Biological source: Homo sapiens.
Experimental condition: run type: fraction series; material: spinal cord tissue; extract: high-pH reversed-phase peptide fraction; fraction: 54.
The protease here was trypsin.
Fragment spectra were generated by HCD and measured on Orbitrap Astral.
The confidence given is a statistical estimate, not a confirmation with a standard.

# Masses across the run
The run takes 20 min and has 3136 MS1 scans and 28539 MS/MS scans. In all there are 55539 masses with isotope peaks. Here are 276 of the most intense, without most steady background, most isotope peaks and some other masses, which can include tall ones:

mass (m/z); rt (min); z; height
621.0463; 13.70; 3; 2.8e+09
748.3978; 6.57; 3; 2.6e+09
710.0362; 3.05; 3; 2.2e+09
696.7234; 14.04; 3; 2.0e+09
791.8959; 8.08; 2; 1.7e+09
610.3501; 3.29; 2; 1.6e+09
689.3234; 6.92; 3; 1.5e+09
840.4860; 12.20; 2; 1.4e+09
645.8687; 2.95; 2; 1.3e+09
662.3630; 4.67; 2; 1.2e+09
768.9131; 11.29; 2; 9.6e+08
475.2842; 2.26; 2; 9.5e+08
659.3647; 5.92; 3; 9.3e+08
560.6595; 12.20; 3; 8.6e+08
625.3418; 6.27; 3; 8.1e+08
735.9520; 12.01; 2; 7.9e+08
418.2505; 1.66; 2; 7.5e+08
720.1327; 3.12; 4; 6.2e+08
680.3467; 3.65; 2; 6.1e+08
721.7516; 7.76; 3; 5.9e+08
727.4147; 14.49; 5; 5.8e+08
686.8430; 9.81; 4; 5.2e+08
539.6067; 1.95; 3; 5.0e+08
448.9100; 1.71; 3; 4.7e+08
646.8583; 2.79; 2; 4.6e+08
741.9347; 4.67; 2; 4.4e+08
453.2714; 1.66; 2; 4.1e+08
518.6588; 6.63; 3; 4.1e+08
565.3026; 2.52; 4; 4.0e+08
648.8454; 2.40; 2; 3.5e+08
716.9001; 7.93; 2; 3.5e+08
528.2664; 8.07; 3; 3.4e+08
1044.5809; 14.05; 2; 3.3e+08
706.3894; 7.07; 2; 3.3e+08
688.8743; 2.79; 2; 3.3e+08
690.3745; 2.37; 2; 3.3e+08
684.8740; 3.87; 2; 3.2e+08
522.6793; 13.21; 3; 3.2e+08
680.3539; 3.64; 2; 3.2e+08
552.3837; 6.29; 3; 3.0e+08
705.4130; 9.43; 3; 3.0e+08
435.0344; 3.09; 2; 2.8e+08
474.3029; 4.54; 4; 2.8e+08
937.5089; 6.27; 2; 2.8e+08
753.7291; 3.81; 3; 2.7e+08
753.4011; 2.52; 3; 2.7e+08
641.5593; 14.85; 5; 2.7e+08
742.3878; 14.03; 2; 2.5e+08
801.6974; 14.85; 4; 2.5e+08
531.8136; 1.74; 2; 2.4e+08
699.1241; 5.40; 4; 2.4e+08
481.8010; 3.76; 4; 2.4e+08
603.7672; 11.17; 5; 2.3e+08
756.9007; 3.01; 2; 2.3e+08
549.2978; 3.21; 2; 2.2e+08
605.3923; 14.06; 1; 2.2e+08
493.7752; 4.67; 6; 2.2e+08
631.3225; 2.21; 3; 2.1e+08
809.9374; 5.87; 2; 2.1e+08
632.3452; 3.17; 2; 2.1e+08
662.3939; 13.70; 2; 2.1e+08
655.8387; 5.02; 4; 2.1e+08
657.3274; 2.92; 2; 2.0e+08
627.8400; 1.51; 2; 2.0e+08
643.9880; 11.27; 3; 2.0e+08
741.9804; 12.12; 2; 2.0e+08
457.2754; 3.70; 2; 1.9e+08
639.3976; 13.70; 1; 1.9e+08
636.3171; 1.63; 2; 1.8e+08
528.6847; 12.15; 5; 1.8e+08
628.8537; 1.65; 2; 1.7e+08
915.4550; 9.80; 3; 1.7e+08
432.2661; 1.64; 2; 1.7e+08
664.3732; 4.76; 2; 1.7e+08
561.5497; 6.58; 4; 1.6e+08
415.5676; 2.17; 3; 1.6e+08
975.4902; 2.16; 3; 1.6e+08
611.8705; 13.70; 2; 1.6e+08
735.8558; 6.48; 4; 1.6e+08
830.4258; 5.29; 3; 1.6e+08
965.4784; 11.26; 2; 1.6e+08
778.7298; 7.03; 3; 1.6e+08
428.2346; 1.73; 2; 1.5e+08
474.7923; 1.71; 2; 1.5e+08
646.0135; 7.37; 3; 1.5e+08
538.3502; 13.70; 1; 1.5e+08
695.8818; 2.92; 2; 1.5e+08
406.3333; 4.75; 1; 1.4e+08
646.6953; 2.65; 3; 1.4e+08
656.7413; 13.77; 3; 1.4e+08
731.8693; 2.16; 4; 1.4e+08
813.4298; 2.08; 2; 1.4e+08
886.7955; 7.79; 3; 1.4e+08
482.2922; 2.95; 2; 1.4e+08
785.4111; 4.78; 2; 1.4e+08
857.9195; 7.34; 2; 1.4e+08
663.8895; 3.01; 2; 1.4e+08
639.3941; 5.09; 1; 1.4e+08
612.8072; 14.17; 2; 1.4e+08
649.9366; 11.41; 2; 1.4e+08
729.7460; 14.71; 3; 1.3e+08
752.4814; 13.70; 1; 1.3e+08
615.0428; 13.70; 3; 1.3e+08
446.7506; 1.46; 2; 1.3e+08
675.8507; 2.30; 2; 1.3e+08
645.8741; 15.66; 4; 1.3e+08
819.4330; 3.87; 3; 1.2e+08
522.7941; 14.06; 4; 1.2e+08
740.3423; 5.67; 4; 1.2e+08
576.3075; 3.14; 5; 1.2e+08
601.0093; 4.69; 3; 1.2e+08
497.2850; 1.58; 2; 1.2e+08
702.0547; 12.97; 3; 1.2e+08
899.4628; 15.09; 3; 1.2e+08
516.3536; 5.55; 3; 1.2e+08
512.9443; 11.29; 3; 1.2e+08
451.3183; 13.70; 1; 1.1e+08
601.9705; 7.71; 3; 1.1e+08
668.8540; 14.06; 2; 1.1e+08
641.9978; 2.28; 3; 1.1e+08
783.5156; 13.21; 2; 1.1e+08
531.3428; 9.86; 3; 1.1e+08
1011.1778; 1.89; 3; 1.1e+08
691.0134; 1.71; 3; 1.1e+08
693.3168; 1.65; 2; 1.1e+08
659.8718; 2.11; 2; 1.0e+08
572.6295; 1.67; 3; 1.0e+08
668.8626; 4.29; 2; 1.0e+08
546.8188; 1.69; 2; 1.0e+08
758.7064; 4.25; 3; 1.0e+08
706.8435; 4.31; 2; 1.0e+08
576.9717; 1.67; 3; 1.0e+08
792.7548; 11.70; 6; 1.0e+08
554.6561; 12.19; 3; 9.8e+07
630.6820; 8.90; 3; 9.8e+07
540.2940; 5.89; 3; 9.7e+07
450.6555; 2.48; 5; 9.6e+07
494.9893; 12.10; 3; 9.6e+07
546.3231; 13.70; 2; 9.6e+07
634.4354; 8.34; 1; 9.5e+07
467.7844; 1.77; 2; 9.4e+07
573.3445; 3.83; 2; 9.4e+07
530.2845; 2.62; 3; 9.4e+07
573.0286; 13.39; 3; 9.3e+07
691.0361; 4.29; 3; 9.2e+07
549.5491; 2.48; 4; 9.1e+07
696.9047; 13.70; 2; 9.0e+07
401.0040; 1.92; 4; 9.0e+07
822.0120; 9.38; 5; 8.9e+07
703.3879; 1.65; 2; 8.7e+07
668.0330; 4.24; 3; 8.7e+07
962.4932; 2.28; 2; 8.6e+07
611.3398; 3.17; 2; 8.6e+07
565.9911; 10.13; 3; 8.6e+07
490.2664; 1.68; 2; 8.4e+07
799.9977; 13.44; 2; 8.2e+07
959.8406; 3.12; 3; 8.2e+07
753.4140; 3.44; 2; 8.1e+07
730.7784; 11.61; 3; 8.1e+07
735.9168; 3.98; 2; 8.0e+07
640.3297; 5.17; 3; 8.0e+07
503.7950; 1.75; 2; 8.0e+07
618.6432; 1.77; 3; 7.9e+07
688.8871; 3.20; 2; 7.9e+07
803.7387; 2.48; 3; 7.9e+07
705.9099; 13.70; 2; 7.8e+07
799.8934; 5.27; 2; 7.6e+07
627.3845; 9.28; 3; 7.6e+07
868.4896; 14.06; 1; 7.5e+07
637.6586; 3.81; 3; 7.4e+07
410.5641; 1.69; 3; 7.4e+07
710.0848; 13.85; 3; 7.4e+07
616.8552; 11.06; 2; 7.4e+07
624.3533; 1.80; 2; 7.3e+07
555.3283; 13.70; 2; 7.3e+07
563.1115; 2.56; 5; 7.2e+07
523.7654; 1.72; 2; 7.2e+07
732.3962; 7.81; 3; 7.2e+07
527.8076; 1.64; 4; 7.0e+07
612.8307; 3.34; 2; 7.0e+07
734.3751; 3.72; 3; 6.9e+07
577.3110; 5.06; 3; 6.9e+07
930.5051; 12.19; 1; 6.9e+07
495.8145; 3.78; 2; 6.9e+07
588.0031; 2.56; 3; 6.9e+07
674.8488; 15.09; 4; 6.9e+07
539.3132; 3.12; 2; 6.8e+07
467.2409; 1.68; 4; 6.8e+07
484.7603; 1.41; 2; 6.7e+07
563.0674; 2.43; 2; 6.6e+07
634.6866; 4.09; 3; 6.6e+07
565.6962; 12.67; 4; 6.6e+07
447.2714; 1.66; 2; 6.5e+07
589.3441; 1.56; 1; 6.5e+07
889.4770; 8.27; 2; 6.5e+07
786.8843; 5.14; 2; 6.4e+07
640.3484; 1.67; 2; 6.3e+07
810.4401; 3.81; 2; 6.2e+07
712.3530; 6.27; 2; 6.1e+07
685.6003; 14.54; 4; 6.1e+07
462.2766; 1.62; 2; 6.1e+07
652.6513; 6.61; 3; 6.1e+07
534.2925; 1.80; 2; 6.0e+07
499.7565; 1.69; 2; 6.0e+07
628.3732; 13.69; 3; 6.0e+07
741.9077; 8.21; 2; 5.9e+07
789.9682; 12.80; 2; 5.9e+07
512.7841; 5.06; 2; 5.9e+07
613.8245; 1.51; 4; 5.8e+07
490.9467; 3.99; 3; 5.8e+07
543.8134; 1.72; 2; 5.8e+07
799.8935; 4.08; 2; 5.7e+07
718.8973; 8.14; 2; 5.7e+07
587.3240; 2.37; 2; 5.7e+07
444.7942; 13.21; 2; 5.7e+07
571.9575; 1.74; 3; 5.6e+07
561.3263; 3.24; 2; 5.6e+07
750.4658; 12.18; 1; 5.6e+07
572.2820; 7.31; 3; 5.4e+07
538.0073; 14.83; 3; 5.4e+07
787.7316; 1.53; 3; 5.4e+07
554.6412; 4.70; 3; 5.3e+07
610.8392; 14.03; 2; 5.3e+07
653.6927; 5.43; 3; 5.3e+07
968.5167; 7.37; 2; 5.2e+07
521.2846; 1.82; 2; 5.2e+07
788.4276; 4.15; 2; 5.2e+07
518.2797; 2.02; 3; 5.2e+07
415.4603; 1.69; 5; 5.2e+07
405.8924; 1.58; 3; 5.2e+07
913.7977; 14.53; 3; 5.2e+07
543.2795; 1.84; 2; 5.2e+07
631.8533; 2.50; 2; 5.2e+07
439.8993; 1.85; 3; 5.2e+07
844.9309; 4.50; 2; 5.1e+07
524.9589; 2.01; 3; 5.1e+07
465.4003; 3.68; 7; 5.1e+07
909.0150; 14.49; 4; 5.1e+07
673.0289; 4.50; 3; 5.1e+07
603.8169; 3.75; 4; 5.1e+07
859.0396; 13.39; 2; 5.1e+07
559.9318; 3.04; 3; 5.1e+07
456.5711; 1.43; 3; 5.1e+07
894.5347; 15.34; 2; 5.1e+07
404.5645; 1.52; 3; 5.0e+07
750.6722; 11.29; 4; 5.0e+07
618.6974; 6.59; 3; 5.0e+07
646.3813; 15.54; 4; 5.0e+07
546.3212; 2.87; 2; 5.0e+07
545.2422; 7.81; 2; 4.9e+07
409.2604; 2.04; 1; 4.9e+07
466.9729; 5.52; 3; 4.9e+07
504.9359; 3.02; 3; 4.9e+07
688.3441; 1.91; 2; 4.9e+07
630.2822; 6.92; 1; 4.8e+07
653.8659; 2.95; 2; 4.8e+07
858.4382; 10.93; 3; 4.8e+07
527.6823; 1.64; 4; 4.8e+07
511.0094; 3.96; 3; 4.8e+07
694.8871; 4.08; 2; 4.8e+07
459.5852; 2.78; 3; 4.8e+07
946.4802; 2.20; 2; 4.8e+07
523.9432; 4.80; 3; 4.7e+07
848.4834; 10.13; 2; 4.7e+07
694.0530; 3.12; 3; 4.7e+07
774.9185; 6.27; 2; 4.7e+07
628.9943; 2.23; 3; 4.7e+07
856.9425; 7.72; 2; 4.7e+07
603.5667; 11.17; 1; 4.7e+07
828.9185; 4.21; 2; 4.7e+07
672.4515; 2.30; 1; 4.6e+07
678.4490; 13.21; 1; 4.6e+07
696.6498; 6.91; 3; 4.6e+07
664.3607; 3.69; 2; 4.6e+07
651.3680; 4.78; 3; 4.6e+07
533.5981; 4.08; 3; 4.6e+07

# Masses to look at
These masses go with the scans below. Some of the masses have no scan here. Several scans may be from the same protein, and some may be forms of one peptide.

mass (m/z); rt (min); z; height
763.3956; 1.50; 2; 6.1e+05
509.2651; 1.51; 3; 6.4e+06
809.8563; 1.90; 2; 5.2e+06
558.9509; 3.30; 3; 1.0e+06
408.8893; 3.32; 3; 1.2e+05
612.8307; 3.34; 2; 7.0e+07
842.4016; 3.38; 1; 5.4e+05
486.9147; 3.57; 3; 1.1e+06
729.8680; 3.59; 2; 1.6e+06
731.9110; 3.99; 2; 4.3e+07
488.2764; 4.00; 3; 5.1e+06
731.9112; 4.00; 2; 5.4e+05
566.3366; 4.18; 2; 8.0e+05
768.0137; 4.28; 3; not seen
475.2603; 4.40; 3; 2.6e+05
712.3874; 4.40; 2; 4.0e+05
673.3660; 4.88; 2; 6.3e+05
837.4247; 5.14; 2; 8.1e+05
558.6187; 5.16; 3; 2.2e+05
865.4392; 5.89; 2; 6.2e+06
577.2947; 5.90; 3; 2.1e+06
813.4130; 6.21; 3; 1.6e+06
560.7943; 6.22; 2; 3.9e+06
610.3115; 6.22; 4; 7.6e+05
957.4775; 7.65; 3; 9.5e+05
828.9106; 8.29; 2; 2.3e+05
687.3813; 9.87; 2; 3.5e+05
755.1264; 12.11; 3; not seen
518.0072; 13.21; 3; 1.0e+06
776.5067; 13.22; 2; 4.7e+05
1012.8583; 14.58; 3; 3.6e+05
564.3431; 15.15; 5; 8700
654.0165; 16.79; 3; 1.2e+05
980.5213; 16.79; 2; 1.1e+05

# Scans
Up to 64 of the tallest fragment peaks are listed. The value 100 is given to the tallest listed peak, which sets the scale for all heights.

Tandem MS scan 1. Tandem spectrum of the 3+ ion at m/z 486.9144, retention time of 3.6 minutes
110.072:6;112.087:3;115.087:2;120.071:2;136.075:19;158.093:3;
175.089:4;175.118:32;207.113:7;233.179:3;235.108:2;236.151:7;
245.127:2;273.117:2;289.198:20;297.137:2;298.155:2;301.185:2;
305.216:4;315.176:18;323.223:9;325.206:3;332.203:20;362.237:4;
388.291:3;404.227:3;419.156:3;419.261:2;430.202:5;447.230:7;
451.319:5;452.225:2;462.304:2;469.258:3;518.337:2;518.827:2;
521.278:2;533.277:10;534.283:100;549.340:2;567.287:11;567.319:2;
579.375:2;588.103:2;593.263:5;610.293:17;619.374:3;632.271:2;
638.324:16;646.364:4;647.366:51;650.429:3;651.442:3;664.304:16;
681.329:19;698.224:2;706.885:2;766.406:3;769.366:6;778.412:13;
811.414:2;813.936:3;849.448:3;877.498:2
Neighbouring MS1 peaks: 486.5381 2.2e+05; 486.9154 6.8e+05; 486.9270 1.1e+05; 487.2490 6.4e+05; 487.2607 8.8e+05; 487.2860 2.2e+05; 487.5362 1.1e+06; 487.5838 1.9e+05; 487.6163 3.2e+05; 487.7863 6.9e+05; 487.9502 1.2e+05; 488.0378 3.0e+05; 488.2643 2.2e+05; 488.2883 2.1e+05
Fragment annotation: 175.118: y1 | 332.203: y2 | 447.230: y3 | 610.293: y4 | 681.329: y5 | 362.237: b1 | 419.261: b2 | 534.283: b3 | 647.366: b4 | 778.412: b5 | 849.448: b6 | 158.093: y1-NH3 | 315.176: y2-NH3 | 430.202: y3-NH3 | 593.263: y4-NH3 | 297.137: y4-NH3++ | 664.304: y5-NH3 | 619.374: a4 | 207.113: int. AY-CO | 235.108: int. AY | 273.117: int. DR(+0.98) | 112.087: immonium R-NH3 | 136.075: immonium Y | 305.216: whole tag
Suggested sequence: (+304.21)-GGDLMAYDR(+0.98)R
Est. probability: 0.90
Source protein: Heterogeneous nuclear ribonucleoprotein K (HNRNPK, P61978)

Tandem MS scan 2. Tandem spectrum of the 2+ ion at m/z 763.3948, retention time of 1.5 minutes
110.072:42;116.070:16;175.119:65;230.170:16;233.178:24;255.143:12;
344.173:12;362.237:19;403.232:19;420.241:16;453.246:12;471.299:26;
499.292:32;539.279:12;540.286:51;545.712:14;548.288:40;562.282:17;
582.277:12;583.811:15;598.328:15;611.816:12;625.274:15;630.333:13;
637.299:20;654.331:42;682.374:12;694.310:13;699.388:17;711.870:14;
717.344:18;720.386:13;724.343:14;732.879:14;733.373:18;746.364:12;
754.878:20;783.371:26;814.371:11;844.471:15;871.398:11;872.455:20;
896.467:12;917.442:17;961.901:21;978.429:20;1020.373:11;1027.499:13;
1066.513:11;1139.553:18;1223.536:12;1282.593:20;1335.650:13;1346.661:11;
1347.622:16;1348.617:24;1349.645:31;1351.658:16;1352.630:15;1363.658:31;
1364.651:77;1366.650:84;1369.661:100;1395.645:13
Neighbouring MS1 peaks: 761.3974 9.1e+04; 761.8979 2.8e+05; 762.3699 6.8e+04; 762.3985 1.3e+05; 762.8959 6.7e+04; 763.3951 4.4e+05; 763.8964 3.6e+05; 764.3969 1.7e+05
Fragment annotation: 175.119: y1 | 403.232: y3 | 540.286: y4 | 654.331: y5 | 783.371: y6 | 896.467: y7 | 1027.499: y8 | 362.237: b1 | 499.292: b2 | 630.333: b3 | 872.455: b5 | 562.282: b7++ | 611.816: b8++ | 1351.658: b9 | 637.299: y5-NH3 | 471.299: a2 | 754.878: parent-NH3++ | 110.072: immonium H
Suggested sequence: (+304.21)-GHMLENHVER
Est. probability: 0.99
Source protein: Inter-alpha-trypsin inhibitor heavy chain H1 (ITIH1, P19827)

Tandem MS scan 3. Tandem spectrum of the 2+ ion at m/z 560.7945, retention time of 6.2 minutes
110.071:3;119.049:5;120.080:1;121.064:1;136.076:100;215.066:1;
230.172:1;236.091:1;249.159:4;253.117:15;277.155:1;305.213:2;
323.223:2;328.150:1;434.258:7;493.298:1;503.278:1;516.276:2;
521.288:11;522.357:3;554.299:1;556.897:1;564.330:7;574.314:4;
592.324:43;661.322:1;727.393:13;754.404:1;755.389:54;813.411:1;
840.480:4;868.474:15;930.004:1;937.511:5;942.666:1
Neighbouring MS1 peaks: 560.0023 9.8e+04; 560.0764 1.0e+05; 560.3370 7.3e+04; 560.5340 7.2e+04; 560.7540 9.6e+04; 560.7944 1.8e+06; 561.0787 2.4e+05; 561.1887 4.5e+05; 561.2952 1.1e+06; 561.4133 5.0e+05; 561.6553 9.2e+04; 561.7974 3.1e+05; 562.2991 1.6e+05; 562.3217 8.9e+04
Fragment annotation: 253.117: y2 | 434.258: b1 | 521.288: b2 | 592.324: b3 | 755.389: b4 | 868.474: b5 | 503.278: b2-H2O | 574.314: b3-H2O | 493.298: a2 | 564.330: a3 | 727.393: a4 | 840.480: a5 | 249.159: int. YL-CO | 277.155: int. YL | 136.076: immonium Y | 305.213: whole tag
Suggested sequence: (+304.21)-ESAYLYA
Est. probability: 0.95
Source protein: Mimecan (OGN, P20774)

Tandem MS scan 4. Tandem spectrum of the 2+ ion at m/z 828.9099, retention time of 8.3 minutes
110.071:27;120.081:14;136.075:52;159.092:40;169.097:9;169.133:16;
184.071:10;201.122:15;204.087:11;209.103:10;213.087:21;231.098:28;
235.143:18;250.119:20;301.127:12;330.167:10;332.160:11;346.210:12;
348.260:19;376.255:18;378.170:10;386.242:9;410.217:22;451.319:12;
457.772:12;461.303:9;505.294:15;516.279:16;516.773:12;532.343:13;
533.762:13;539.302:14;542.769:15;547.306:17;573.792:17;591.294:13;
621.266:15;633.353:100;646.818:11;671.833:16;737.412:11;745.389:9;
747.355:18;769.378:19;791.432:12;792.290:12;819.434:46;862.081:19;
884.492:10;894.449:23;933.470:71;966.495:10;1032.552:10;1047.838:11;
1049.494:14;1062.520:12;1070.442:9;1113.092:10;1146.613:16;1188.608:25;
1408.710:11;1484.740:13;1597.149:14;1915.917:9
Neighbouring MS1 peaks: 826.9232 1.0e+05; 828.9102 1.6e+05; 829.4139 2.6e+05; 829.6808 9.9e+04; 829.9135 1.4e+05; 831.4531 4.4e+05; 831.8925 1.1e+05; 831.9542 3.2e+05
Fragment annotation: 376.255: b1 | 505.294: b2 | 633.353: b3 | 819.434: b4 | 933.470: b5 | 1032.552: b6 | 1408.710: b9 | 231.098: y2-H2O | 330.167: y3-H2O | 348.260: a1 | 791.432: a4 | 136.075: immonium Y | 159.092: immonium W
Suggested sequence: (+304.21)-AEQWNVNYVET
Est. probability: 0.99
Source protein: Ras-related protein Ral-A (RALA, P11233)

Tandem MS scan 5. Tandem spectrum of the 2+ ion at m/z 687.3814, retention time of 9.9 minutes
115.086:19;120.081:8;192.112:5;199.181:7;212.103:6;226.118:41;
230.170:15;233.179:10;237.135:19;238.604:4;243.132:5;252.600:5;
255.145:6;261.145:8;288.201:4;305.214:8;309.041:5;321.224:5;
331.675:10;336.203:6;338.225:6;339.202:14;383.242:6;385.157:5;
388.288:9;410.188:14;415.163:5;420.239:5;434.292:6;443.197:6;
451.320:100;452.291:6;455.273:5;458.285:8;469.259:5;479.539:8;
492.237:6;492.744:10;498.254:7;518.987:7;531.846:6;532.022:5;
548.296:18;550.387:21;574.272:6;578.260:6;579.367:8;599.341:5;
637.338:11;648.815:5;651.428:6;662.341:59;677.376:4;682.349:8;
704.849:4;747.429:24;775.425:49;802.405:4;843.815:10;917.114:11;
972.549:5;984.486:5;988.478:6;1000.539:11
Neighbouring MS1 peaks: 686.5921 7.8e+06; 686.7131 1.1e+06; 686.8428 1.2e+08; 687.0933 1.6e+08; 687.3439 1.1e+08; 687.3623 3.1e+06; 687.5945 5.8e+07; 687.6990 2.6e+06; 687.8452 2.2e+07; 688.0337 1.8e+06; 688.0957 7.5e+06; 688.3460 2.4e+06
Fragment annotation: 261.145: y2 | 599.341: y5 | 420.239: b1 | 548.296: b2 | 662.341: b3 | 775.425: b4 | 1000.539: b6 | 243.132: y2-H2O | 747.429: a4 | 339.202: int. LPQ | 305.214: whole tag
Suggested sequence: (+304.21)-DQNLPQILE
Est. probability: 0.98
Source protein: Contactin-associated protein 1 (CNTNAP1, P78357)

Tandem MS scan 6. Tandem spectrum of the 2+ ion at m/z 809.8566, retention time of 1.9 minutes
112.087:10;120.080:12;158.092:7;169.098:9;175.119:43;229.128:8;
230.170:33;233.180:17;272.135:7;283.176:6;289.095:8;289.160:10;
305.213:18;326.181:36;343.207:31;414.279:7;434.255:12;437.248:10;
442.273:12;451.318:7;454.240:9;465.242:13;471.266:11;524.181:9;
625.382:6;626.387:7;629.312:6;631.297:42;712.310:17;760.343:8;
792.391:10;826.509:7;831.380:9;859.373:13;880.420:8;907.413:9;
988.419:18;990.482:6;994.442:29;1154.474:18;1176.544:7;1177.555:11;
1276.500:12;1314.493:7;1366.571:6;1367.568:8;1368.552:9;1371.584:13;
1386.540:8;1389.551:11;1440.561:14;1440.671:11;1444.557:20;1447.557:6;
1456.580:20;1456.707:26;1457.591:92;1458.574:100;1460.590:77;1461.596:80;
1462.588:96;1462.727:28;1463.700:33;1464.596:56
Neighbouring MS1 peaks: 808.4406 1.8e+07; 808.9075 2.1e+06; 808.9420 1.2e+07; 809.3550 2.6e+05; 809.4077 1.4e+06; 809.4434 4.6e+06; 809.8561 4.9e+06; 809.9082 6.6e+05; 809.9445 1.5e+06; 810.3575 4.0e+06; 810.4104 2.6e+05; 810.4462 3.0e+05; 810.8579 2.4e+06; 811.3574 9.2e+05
Fragment annotation: 175.119: y1 | 343.207: y3 | 471.266: y4 | 631.297: y5 | 760.343: y6 | 907.413: y7 | 994.442: y8 | 1154.474: y9 | 465.242: b1 | 712.310: b3 | 859.373: b4 | 988.419: b5 | 1276.500: b7 | 158.092: y1-NH3 | 229.128: y2-NH3 | 326.181: y3-NH3 | 454.240: y4-NH3 | 437.248: a1 | 831.380: a4 | 524.181: int. C(+57.02)SFE | 112.087: immonium R-NH3 | 120.080: immonium F | 305.213: whole tag
Suggested sequence: (+304.21)-C(+57.02)C(+57.02)SFEC(+57.02)QPAR
Est. probability: 0.99
Source protein: Collagen alpha-1(VI) chain (COL6A1, P12109)

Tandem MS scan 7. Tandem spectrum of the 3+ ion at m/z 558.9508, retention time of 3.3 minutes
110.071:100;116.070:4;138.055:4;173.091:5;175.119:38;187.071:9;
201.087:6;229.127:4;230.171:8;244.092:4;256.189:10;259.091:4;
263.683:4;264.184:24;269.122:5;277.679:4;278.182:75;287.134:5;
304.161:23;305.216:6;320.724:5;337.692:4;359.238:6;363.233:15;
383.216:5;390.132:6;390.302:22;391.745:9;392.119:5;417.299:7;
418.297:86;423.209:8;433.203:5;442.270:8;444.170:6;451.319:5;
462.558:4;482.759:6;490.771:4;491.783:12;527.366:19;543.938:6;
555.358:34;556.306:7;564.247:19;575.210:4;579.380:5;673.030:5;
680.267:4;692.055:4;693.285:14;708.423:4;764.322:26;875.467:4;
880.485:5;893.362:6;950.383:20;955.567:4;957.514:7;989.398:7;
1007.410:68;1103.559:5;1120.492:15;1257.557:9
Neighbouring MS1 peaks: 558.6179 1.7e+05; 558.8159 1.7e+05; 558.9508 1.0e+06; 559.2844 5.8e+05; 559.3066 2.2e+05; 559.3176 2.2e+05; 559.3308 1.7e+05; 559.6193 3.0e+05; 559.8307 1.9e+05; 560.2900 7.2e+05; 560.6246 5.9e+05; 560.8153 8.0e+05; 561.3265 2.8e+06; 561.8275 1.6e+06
Fragment annotation: 175.119: y1 | 304.161: y2 | 433.203: y3 | 564.247: y4 | 693.285: y5 | 764.322: y6 | 893.362: y7 | 950.383: y8 | 1007.410: y9 | 1120.492: y10 | 1257.557: y11 | 418.297: b1 | 555.358: b2 | 278.182: b2++ | 363.233: b4++ | 391.745: b5++ | 491.783: b7++ | 556.306: b8++ | 287.134: y2-NH3 | 989.398: y9-H2O | 390.302: a1 | 527.366: a2 | 173.091: int. EA-CO | 187.071: int. GE | 201.087: int. EA | 244.092: int. GGE | 259.091: int. EE | 390.132: int. EME | 110.071: immonium H | 305.216: whole tag
Suggested sequence: (+304.21)-LHLGGEAEMEER
Est. probability: 0.99
Source protein: LanC-like protein 2 (LANCL2, Q9NS86)

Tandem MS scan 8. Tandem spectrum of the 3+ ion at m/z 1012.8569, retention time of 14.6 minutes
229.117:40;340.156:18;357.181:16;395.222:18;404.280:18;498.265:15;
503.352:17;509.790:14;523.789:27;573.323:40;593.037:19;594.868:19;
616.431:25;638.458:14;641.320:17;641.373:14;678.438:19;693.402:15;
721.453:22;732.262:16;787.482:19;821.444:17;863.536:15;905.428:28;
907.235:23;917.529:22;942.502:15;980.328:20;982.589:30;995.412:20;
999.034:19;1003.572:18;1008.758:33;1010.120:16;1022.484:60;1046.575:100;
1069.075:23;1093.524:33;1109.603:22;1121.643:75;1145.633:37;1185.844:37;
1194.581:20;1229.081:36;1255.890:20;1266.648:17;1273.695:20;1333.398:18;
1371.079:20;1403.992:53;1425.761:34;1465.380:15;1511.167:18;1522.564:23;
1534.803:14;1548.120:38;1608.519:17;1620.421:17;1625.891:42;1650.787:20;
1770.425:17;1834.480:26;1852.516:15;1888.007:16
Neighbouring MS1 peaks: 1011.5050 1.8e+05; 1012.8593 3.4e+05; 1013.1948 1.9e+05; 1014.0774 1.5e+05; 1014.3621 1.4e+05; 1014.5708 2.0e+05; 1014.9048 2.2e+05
Fragment annotation: 1022.484: y9 | 1093.524: y10 | 1194.581: y11 | 1650.787: y15 | 404.280: b1 | 503.352: b2 | 616.431: b3 | 917.529: b6 | 1046.575: b7 | 1145.633: b8 | 1273.695: b9
Suggested sequence: (+304.21)-VVLDGEEVQIDILDTAGQEDYAAIR
Est. probability: 0.90
Source protein: Ras-related protein Ral-A (RALA, P11233) (or a close relative)

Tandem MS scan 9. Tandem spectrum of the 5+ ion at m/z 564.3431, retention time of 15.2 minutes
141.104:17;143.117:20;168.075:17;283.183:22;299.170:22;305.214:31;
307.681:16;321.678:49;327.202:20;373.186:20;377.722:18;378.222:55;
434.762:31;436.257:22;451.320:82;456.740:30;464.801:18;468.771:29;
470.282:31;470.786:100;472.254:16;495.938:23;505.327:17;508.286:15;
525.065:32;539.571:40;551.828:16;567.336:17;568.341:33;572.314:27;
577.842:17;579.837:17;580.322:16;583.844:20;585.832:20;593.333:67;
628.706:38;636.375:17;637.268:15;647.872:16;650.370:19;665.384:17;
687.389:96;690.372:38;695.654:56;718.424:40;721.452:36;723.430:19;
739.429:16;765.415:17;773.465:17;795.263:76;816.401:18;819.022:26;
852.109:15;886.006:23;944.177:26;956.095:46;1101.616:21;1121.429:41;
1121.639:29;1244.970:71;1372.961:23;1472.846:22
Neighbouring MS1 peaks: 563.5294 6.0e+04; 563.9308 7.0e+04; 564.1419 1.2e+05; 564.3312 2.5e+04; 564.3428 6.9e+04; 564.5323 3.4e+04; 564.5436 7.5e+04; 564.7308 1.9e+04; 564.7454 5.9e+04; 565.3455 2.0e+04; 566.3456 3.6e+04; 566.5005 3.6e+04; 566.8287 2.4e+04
Fragment annotation: none
Suggested sequence: unidentified

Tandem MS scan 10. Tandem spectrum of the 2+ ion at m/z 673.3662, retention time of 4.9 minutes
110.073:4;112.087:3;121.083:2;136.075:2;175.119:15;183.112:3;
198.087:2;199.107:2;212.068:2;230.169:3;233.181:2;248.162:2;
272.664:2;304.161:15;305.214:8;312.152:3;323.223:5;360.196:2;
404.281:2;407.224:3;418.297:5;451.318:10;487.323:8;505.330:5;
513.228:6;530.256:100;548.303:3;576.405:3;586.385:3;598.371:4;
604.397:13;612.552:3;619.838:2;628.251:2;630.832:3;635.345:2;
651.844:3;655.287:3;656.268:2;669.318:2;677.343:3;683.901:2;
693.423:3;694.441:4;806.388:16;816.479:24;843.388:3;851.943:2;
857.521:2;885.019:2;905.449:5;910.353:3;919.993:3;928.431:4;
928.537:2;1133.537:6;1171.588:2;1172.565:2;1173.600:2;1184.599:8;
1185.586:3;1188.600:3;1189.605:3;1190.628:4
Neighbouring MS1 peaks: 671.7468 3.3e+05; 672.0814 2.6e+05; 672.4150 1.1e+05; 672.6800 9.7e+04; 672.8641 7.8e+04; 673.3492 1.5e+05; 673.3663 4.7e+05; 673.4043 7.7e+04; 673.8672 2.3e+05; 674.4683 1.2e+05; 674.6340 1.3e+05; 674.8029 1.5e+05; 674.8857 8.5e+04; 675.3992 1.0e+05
Fragment annotation: 175.119: y1 | 304.161: y2 | 530.256: y4 | 928.431: y8 | 418.297: b1 | 505.330: b2 | 604.397: b3 | 816.479: b5 | 513.228: y4-NH3 | 628.251: y5-NH3 | 487.323: b2-H2O | 586.385: b3-H2O | 576.405: a3 | 312.152: int. VPD | 112.087: immonium R-NH3 | 305.214: whole tag
Suggested sequence: (+304.21)-LSVPDPEER
Est. probability: 0.99
Source protein: FYVE, RhoGEF and PH domain-containing protein 3 (FGD3, Q5JSP0)

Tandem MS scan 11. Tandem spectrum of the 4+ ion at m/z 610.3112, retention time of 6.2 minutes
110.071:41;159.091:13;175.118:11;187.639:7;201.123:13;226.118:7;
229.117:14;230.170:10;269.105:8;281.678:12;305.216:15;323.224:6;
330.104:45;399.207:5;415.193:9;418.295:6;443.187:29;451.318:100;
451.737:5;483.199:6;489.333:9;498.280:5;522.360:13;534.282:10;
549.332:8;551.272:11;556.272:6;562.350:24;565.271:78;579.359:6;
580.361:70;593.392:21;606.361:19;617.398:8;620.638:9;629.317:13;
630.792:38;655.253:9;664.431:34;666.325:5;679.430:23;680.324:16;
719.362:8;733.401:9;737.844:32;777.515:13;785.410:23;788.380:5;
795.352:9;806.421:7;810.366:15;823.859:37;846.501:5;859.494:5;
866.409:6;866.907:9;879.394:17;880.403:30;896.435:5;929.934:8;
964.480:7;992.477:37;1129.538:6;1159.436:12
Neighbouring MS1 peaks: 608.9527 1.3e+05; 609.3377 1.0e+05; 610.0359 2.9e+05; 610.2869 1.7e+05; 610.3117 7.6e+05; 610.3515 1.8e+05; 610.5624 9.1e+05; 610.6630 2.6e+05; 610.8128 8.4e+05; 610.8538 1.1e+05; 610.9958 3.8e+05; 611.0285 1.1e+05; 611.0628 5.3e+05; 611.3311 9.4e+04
Fragment annotation: 451.318: y1 | 580.361: y2 | 679.430: y3 | 534.282: b2 | 719.362: b4 | 879.394: b5 | 992.477: b6 | 1129.538: b7 | 565.271: b7++ | 630.792: b8++ | 680.324: b9++ | 737.844: b10++ | 795.352: b11++ | 823.859: b12++ | 880.403: b13++ | 929.934: b14++ | 562.350: y2-H2O | 281.678: y2-H2O++ | 556.272: b7-H2O++ | 964.480: a6 | 201.123: int. VE-CO | 229.117: int. VE | 269.105: int. HM | 483.199: int. HMVD | 110.071: immonium H | 305.216: whole tag
Suggested sequence: (+304.21)-NDANC(+57.02)IHMVDN(+0.98)GIVEK(+304.21)
Est. probability: 0.98
Source protein: Rap1 GTPase-GDP dissociation stimulator 1 (RAP1GDS1, P52306)

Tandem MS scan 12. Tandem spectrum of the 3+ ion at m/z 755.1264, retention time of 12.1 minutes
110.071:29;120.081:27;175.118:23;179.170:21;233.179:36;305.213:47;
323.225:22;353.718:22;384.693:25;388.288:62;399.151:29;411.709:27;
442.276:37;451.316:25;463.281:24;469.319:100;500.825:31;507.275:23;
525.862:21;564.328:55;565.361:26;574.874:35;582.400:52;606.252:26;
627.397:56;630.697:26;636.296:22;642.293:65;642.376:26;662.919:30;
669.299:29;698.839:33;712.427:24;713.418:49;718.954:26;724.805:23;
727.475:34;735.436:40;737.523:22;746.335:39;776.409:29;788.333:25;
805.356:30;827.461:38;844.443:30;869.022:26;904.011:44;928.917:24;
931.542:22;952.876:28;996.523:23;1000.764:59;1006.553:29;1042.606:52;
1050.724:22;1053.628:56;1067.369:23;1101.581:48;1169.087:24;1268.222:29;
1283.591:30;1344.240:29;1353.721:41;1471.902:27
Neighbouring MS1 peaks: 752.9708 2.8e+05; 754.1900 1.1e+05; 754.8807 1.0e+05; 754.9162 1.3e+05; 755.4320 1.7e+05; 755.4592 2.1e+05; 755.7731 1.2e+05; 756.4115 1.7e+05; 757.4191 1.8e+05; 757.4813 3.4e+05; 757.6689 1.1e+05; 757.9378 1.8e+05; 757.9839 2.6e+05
Fragment annotation: 451.316: y1 | 565.361: y2 | 712.427: y3 | 827.461: y4 | 737.523: b1 | 469.319: b3++ | 1050.724: b4 | 525.862: b4++ | 582.400: b5++ | 718.954: b7++ | 120.081: immonium F | 305.213: whole tag
Suggested sequence: (+304.21)-K(+304.21)LSLLC(+57.02)IDFNK(+304.21)
Est. probability: 0.99
Source protein: Thimet oligopeptidase (THOP1, P52888)

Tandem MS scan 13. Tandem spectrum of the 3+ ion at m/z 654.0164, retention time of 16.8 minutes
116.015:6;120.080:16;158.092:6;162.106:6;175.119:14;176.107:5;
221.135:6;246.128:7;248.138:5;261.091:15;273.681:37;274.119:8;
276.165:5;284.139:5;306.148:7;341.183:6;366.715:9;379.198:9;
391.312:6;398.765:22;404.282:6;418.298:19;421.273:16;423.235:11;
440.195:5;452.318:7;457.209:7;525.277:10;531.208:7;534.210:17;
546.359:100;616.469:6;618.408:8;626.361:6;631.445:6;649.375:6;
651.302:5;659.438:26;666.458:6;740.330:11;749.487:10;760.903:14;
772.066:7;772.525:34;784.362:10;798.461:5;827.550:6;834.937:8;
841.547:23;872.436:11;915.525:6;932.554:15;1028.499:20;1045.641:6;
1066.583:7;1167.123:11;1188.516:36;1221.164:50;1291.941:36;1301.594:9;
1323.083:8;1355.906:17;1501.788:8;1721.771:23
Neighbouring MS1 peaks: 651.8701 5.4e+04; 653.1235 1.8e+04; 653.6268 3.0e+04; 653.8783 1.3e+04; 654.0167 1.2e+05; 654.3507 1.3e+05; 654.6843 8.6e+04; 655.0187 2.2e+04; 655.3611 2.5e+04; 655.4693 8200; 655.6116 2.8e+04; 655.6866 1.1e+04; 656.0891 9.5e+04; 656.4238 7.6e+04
Fragment annotation: 175.119: y1 | 276.165: y2 | 423.235: y3 | 784.362: y6 | 1028.499: y8 | 1188.516: y9 | 1301.594: y10 | 651.302: y10++ | 418.298: b1 | 546.359: b2 | 659.438: b3 | 772.525: b4 | 932.554: b5 | 1045.641: b6 | 158.092: y1-NH3 | 915.525: b5-NH3 | 631.445: a3 | 120.080: immonium F
Suggested sequence: (+304.21)-IQLLC(+57.02)LMEMTFTR
Est. probability: 0.99
Source protein: 26S proteasome non-ATPase regulatory subunit 13 (PSMD13, Q9UNM6)

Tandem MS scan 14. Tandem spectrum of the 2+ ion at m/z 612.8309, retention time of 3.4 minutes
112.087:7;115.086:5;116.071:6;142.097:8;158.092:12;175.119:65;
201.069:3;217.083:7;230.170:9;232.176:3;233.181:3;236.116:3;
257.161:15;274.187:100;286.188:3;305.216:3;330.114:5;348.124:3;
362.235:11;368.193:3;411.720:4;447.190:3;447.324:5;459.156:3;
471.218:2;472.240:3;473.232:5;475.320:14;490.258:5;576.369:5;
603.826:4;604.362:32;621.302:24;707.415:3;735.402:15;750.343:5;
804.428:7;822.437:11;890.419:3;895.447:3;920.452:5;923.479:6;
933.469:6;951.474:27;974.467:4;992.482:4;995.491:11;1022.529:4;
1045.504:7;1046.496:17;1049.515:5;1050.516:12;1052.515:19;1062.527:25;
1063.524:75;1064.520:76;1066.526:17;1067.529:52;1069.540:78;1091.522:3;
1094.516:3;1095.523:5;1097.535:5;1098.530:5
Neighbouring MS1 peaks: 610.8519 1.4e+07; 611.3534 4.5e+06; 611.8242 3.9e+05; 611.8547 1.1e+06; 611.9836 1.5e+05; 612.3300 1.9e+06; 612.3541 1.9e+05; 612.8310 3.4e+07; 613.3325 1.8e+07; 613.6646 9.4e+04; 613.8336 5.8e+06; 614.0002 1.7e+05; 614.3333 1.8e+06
Fragment annotation: 175.119: y1 | 274.187: y2 | 490.258: y4 | 621.302: y5 | 750.343: y6 | 362.235: b1 | 475.320: b2 | 604.362: b3 | 735.402: b4 | 822.437: b5 | 951.474: b6 | 158.092: y1-NH3 | 257.161: y2-NH3 | 473.232: y4-NH3 | 804.428: b5-H2O | 933.469: b6-H2O | 447.324: a2 | 576.369: a3 | 923.479: a6 | 603.826: parent-H2O++ | 217.083: int. SE | 330.114: int. EMS-H2O | 348.124: int. EMS | 447.190: int. MSEV | 112.087: immonium R-NH3 | 305.216: whole tag
Suggested sequence: (+304.21)-GIEMSEVR
Est. probability: 0.99
Source protein: Dihydrolipoyl dehydrogenase, mitochondrial (DLD, P09622)

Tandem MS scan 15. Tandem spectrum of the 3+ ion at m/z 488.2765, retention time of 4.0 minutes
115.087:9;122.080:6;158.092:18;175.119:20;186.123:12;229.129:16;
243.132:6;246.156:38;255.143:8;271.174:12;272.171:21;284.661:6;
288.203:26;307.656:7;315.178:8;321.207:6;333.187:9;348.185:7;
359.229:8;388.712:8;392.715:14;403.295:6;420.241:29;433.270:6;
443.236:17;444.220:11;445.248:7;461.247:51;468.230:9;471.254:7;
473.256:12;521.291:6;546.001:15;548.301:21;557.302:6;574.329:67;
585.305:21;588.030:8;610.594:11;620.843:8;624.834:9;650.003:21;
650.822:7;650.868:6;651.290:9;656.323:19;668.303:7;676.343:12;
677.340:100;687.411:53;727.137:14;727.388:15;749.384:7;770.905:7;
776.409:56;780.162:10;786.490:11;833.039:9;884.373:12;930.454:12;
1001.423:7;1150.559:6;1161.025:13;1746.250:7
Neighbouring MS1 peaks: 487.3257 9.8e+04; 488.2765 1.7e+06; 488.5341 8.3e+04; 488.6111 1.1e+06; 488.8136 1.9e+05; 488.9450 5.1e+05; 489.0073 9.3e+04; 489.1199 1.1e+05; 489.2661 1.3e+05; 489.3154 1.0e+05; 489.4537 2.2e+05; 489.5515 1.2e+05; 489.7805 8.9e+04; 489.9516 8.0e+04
Fragment annotation: 175.119: y1 | 333.187: y3 | 461.247: y4 | 574.329: y5 | 687.411: y6 | 786.490: y7 | 420.241: b1 | 548.301: b2 | 677.340: b3 | 776.409: b4 | 158.092: y1-NH3 | 315.178: y3-H2O | 443.236: y4-H2O | 444.220: y4-NH3 | 557.302: y5-NH3
Suggested sequence: (+304.21)-DQEVLLQTGR
Est. probability: 0.99
Source protein: Rap1 GTPase-GDP dissociation stimulator 1 (RAP1GDS1, P52306)

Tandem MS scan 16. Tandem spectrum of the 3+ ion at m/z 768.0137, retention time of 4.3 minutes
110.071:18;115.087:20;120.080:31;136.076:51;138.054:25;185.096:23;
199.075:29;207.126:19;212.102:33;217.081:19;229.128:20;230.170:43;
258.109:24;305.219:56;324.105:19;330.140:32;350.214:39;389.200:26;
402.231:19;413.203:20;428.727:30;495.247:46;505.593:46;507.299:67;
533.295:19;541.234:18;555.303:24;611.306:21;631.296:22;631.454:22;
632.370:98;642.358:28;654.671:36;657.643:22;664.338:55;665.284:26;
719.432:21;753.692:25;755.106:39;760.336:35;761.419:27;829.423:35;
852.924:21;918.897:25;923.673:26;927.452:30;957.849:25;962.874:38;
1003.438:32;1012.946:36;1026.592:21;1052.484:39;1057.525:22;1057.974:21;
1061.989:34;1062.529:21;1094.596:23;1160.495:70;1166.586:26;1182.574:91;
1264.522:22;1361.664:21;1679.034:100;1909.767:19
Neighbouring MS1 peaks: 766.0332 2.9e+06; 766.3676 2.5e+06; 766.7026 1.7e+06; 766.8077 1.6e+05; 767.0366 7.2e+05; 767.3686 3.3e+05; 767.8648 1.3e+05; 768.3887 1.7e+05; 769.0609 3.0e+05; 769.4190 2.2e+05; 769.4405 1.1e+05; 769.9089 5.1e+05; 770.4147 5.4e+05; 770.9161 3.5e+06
Fragment annotation: 631.296: y5 | 760.336: y6 | 533.295: b2 | 632.370: b3 | 761.419: b4 | 229.128: y2-NH3 | 120.080: immonium F
Suggested sequence: (+304.21)-NNVEQVC(+57.02)C(+57.02)SFEC(+57.02)QPAR
Est. probability: 0.90
Source protein: Collagen alpha-1(VI) chain (COL6A1, P12109)

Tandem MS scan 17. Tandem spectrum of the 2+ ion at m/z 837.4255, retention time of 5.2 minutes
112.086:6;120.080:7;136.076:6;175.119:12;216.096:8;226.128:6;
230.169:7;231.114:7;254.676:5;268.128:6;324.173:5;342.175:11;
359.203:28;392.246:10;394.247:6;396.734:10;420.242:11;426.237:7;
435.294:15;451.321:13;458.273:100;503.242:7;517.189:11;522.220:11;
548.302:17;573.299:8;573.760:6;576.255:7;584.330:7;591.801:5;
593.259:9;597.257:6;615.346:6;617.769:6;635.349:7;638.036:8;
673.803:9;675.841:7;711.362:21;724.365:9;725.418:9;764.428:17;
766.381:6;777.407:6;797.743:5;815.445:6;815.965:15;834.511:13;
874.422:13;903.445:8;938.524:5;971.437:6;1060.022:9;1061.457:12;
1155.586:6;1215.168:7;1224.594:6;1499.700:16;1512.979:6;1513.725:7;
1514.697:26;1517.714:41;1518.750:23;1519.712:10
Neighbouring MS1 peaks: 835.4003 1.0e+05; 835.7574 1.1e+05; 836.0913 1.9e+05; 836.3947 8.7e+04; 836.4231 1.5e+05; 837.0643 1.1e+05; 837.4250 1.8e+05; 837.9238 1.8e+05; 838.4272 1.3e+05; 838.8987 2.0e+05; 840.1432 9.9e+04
Fragment annotation: 175.119: y1 | 359.203: y3 | 458.273: y4 | 573.299: y5 | 420.242: b1 | 548.302: b2 | 711.362: b3 | 874.422: b4 | 342.175: y3-NH3 | 971.437: b5-NH3 | 392.246: a1 | 112.086: immonium R-NH3 | 136.076: immonium Y
Suggested sequence: (+304.21)-DQYYNIDVPSR
Est. probability: 0.99
Source protein: Proteoglycan 4 (PRG4, Q92954)

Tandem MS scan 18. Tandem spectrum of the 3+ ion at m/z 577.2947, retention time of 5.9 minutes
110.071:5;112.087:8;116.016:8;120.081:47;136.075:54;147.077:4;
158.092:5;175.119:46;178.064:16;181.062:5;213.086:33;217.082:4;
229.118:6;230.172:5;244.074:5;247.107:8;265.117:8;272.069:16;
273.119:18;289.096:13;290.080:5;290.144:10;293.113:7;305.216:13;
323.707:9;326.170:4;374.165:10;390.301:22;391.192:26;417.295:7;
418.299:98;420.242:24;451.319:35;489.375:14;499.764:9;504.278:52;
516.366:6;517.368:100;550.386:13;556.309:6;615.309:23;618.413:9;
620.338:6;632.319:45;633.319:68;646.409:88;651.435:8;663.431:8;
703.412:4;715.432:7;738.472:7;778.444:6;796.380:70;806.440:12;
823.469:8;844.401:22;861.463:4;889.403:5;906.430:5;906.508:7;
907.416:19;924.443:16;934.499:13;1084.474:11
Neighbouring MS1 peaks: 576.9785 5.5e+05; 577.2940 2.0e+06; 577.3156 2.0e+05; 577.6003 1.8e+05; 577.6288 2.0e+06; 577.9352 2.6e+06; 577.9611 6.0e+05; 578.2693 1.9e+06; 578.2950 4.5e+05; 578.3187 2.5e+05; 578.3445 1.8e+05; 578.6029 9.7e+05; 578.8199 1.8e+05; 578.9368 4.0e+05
Fragment annotation: 175.119: y1 | 290.144: y2 | 391.192: y3 | 504.278: y4 | 633.319: y5 | 796.380: y6 | 924.443: y7 | 1084.474: y8 | 418.299: b1 | 517.368: b2 | 646.409: b3 | 806.440: b4 | 934.499: b5 | 158.092: y1-NH3 | 273.119: y2-NH3 | 374.165: y3-NH3 | 615.309: y5-H2O | 906.430: y7-H2O | 907.416: y7-NH3 | 390.301: a1 | 489.375: a2 | 618.413: a3 | 778.444: a4 | 906.508: a5 | 217.082: int. TD | 229.118: int. VE | 265.117: int. YE-CO | 272.069: int. EC(+57.02)-H2O | 289.096: int. C(+57.02)Q | 290.080: int. EC(+57.02) | 293.113: int. YE | 112.087: immonium R-NH3 | 136.075: immonium Y | 305.216: whole tag
Suggested sequence: (+304.21)-LVEC(+57.02)QYELTDR
Est. probability: 0.99
Source protein: ARF GTPase-activating protein GIT1 (GIT1, Q9Y2X7)

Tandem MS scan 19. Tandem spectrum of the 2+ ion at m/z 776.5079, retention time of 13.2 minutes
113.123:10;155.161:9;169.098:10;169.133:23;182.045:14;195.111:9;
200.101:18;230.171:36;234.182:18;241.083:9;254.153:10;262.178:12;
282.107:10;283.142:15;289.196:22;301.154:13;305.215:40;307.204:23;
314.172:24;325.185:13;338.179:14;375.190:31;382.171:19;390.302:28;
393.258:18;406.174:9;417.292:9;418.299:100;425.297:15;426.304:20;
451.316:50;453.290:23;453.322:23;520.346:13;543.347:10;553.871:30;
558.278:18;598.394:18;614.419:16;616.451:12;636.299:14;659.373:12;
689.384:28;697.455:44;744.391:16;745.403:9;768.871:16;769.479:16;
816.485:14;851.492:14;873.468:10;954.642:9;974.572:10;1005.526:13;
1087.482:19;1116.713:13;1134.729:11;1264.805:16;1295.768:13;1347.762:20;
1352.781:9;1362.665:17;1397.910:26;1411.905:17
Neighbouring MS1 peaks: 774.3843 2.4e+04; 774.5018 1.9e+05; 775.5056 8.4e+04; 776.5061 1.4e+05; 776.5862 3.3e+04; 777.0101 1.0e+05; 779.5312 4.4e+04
Fragment annotation: 451.316: y1 | 598.394: y2 | 697.455: y3 | 1134.729: y7 | 418.299: b1 | 614.419: b3 | 954.642: b6 | 390.302: a1 | 325.185: int. PVQ | 305.215: whole tag
Suggested sequence: (+304.21)-IPVQLVFK(+304.21)
Est. probability: 0.95
Source protein: CD109 antigen (CD109, Q6YHK3)

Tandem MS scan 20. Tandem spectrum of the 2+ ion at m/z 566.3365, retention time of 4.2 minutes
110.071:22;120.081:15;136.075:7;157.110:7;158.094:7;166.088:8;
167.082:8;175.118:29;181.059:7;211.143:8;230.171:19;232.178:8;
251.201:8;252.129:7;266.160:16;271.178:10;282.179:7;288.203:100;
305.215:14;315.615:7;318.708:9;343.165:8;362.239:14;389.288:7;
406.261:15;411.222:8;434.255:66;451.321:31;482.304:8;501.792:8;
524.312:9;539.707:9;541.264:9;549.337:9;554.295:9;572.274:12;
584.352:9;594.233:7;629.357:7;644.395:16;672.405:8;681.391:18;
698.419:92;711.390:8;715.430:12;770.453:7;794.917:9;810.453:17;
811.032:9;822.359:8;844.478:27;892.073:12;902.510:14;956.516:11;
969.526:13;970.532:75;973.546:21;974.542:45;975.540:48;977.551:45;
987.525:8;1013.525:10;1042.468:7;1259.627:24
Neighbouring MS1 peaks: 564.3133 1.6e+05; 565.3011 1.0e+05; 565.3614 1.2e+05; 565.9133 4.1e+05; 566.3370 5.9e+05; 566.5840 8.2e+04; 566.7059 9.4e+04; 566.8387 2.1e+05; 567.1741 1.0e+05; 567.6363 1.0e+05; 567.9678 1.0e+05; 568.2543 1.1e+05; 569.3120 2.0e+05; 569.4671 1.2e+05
Fragment annotation: 175.118: y1 | 288.203: y2 | 698.419: y6 | 434.255: b1 | 644.395: b3 | 715.430: b4 | 844.478: b5 | 157.110: y1-H2O | 158.094: y1-NH3 | 271.178: y2-NH3 | 681.391: y6-NH3 | 406.261: a1 | 282.179: int. PLA | 411.222: int. PLAE | 524.312: int. PLAEI | 305.215: whole tag
Suggested sequence: (+304.21)-EPLAEIR
Est. probability: 0.95
Source protein: Carbohydrate sulfotransferase 6 (CHST6, Q9GZX3) (or a close relative)

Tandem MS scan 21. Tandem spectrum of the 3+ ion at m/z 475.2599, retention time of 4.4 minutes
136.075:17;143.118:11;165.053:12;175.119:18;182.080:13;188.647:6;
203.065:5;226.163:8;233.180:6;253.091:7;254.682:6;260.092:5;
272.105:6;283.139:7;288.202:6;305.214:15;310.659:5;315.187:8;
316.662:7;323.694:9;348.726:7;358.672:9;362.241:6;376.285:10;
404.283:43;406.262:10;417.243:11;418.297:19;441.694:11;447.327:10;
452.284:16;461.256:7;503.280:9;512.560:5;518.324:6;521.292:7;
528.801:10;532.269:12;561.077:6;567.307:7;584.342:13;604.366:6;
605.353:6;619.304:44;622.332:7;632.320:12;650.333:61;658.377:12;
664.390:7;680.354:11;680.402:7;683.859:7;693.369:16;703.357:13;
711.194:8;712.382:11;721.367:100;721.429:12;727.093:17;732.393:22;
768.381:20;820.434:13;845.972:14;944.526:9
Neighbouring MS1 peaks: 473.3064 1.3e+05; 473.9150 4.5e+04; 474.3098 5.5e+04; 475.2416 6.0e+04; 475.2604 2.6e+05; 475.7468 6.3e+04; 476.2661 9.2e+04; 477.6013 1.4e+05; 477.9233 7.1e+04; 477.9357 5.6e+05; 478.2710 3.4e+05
Fragment annotation: 175.119: y1 | 288.202: y2 | 417.243: y3 | 532.269: y4 | 619.304: y5 | 732.393: y6 | 404.283: b1 | 518.324: b2 | 605.353: b3 | 376.285: a1 | 305.214: whole tag
Suggested sequence: (+304.21)-VNSSLSDELR
Est. probability: 0.99
Source protein: ARF GTPase-activating protein GIT1 (GIT1, Q9Y2X7)

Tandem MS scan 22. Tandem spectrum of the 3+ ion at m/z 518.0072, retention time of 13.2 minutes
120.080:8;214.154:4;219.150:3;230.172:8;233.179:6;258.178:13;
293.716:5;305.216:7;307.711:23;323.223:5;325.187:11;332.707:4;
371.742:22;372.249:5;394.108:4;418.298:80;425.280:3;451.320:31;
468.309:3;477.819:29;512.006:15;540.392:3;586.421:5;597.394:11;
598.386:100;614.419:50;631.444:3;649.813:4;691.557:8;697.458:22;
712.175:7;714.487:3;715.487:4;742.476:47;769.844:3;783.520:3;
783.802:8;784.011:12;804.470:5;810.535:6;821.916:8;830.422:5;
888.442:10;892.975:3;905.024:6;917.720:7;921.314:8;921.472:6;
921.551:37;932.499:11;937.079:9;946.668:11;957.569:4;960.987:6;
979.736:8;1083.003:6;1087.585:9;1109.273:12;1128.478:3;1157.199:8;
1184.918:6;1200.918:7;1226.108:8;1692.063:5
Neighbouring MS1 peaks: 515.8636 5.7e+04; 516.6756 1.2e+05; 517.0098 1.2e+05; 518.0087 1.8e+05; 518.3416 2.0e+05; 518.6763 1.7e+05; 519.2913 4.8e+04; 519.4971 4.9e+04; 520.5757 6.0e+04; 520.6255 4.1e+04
The same neutral mass as scan 19, in a different charge state and at about the same time. Recurring here: that scan's b1, b3, y1, y2 and y3.
Fragment annotation: 451.320: y1 | 598.386: y2 | 697.458: y3 | 810.535: y4 | 418.298: b1 | 614.419: b3 | 742.476: b4 | 586.421: a3 | 714.487: a4 | 512.006: parent-H2O+++ | 325.187: int. PVQ | 120.080: immonium F | 305.216: whole tag
Suggested sequence: (+304.21)-IPVQLVFK(+304.21)
Est. probability: 0.99
Source protein: CD109 antigen (CD109, Q6YHK3)

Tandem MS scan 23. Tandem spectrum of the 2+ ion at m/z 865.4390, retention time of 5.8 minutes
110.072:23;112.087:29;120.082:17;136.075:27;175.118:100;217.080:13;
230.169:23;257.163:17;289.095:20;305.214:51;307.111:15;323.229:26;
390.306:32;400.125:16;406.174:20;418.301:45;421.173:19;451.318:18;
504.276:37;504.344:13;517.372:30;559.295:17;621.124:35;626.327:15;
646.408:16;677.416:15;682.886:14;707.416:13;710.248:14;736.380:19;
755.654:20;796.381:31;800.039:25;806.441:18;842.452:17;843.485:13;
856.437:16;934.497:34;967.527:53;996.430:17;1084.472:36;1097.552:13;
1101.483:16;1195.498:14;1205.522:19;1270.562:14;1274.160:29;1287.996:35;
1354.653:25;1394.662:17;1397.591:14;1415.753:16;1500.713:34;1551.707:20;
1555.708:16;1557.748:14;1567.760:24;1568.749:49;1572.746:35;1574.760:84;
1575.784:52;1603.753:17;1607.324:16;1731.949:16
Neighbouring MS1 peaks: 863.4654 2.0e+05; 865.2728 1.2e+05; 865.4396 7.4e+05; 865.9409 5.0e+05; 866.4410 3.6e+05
Same neutral mass as scan 18, in a different charge state and at about the same time. Recurring here: that scan's b1, b3, b4, b5, y1, y4, y6 and y8.
Fragment annotation: 175.118: y1 | 504.276: y4 | 796.381: y6 | 1084.472: y8 | 418.301: b1 | 646.408: b3 | 806.441: b4 | 934.497: b5 | 1097.552: b6 | 1195.498: y9-H2O | 390.306: a1 | 856.437: parent-H2O++ | 421.173: int. QYE | 112.087: immonium R-NH3 | 136.075: immonium Y | 305.214: whole tag
Suggested sequence: (+304.21)-LVEC(+57.02)QYELTDR
Est. probability: 0.99
Source protein: ARF GTPase-activating protein GIT1 (GIT1, Q9Y2X7)

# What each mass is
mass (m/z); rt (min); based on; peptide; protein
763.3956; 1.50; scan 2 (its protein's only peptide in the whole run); (+304.21)-GHMLENHVER; ITIH1 (rests on one peptide)
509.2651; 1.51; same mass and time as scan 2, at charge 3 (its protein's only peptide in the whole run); (+304.21)-GHMLENHVER; ITIH1 (rests on one peptide)
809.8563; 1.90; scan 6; (+304.21)-C(+57.02)C(+57.02)SFEC(+57.02)QPAR; COL6A1
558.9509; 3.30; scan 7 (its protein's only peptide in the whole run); (+304.21)-LHLGGEAEMEER; LANCL2 (rests on one peptide)
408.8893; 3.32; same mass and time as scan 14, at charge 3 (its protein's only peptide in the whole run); (+304.21)-GIEMSEVR; DLD (rests on one peptide)
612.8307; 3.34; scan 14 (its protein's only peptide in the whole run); (+304.21)-GIEMSEVR; DLD (rests on one peptide)
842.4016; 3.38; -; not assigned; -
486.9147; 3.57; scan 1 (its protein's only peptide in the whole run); (+304.21)-GGDLMAYDR(+0.98)R; HNRNPK (rests on one peptide)
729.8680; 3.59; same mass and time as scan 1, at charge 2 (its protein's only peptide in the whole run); (+304.21)-GGDLMAYDR(+0.98)R; HNRNPK (rests on one peptide)
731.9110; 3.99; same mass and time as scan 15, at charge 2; (+304.21)-DQEVLLQTGR; RAP1GDS1
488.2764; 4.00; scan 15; (+304.21)-DQEVLLQTGR; RAP1GDS1
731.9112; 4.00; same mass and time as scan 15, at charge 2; (+304.21)-DQEVLLQTGR; RAP1GDS1
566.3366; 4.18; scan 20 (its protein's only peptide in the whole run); (+304.21)-EPLAEIR; CHST6 (or a close relative) (rests on one peptide)
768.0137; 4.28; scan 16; (+304.21)-NNVEQVC(+57.02)C(+57.02)SFEC(+57.02)QPAR; COL6A1
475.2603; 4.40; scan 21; (+304.21)-VNSSLSDELR; GIT1
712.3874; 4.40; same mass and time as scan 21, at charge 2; (+304.21)-VNSSLSDELR; GIT1
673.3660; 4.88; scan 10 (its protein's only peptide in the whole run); (+304.21)-LSVPDPEER; FGD3 (rests on one peptide)
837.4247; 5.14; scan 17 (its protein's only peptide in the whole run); (+304.21)-DQYYNIDVPSR; PRG4 (rests on one peptide)
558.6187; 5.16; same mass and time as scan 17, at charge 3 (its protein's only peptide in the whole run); (+304.21)-DQYYNIDVPSR; PRG4 (rests on one peptide)
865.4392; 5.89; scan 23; (+304.21)-LVEC(+57.02)QYELTDR; GIT1
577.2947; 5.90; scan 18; (+304.21)-LVEC(+57.02)QYELTDR; GIT1
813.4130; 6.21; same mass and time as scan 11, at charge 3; (+304.21)-NDANC(+57.02)IHMVDN(+0.98)GIVEK(+304.21); RAP1GDS1
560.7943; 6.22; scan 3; (+304.21)-ESAYLYA; OGN
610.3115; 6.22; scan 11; (+304.21)-NDANC(+57.02)IHMVDN(+0.98)GIVEK(+304.21); RAP1GDS1
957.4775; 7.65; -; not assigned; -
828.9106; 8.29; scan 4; (+304.21)-AEQWNVNYVET; RALA
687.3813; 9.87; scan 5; (+304.21)-DQNLPQILE; CNTNAP1
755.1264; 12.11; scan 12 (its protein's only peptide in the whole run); (+304.21)-K(+304.21)LSLLC(+57.02)IDFNK(+304.21); THOP1 (rests on one peptide)
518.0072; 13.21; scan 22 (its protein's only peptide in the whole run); (+304.21)-IPVQLVFK(+304.21); CD109 (rests on one peptide)
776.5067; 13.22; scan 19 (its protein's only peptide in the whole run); (+304.21)-IPVQLVFK(+304.21); CD109 (rests on one peptide)
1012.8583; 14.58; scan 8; (+304.21)-VVLDGEEVQIDILDTAGQEDYAAIR; RALA (or a close relative)
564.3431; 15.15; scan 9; not assigned; -
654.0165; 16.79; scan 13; (+304.21)-IQLLC(+57.02)LMEMTFTR; PSMD13
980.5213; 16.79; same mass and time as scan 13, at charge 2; (+304.21)-IQLLC(+57.02)LMEMTFTR; PSMD13

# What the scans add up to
- Scans 4 and 8: 2 peptides of Ras-related protein Ral-A (RALA, P11233). These scans cover residues 55-79 and 146-156 of its 206 residues. 1 of the peptides could also come from a close relative.
- Scans 6 and 16: 2 peptides of Collagen alpha-1(VI) chain (COL6A1, P12109). These scans cover residues 241-256 of its 1028 residues.
- Scans 11 and 15: 2 peptides of Rap1 GTPase-GDP dissociation stimulator 1 (RAP1GDS1, P52306). These scans cover residues 102-111 and 346-361 of its 607 residues.
- Scans 18, 21 and 23: 2 peptides of ARF GTPase-activating protein GIT1 (GIT1, Q9Y2X7). These scans cover residues 219-229 and 446-455 of its 761 residues.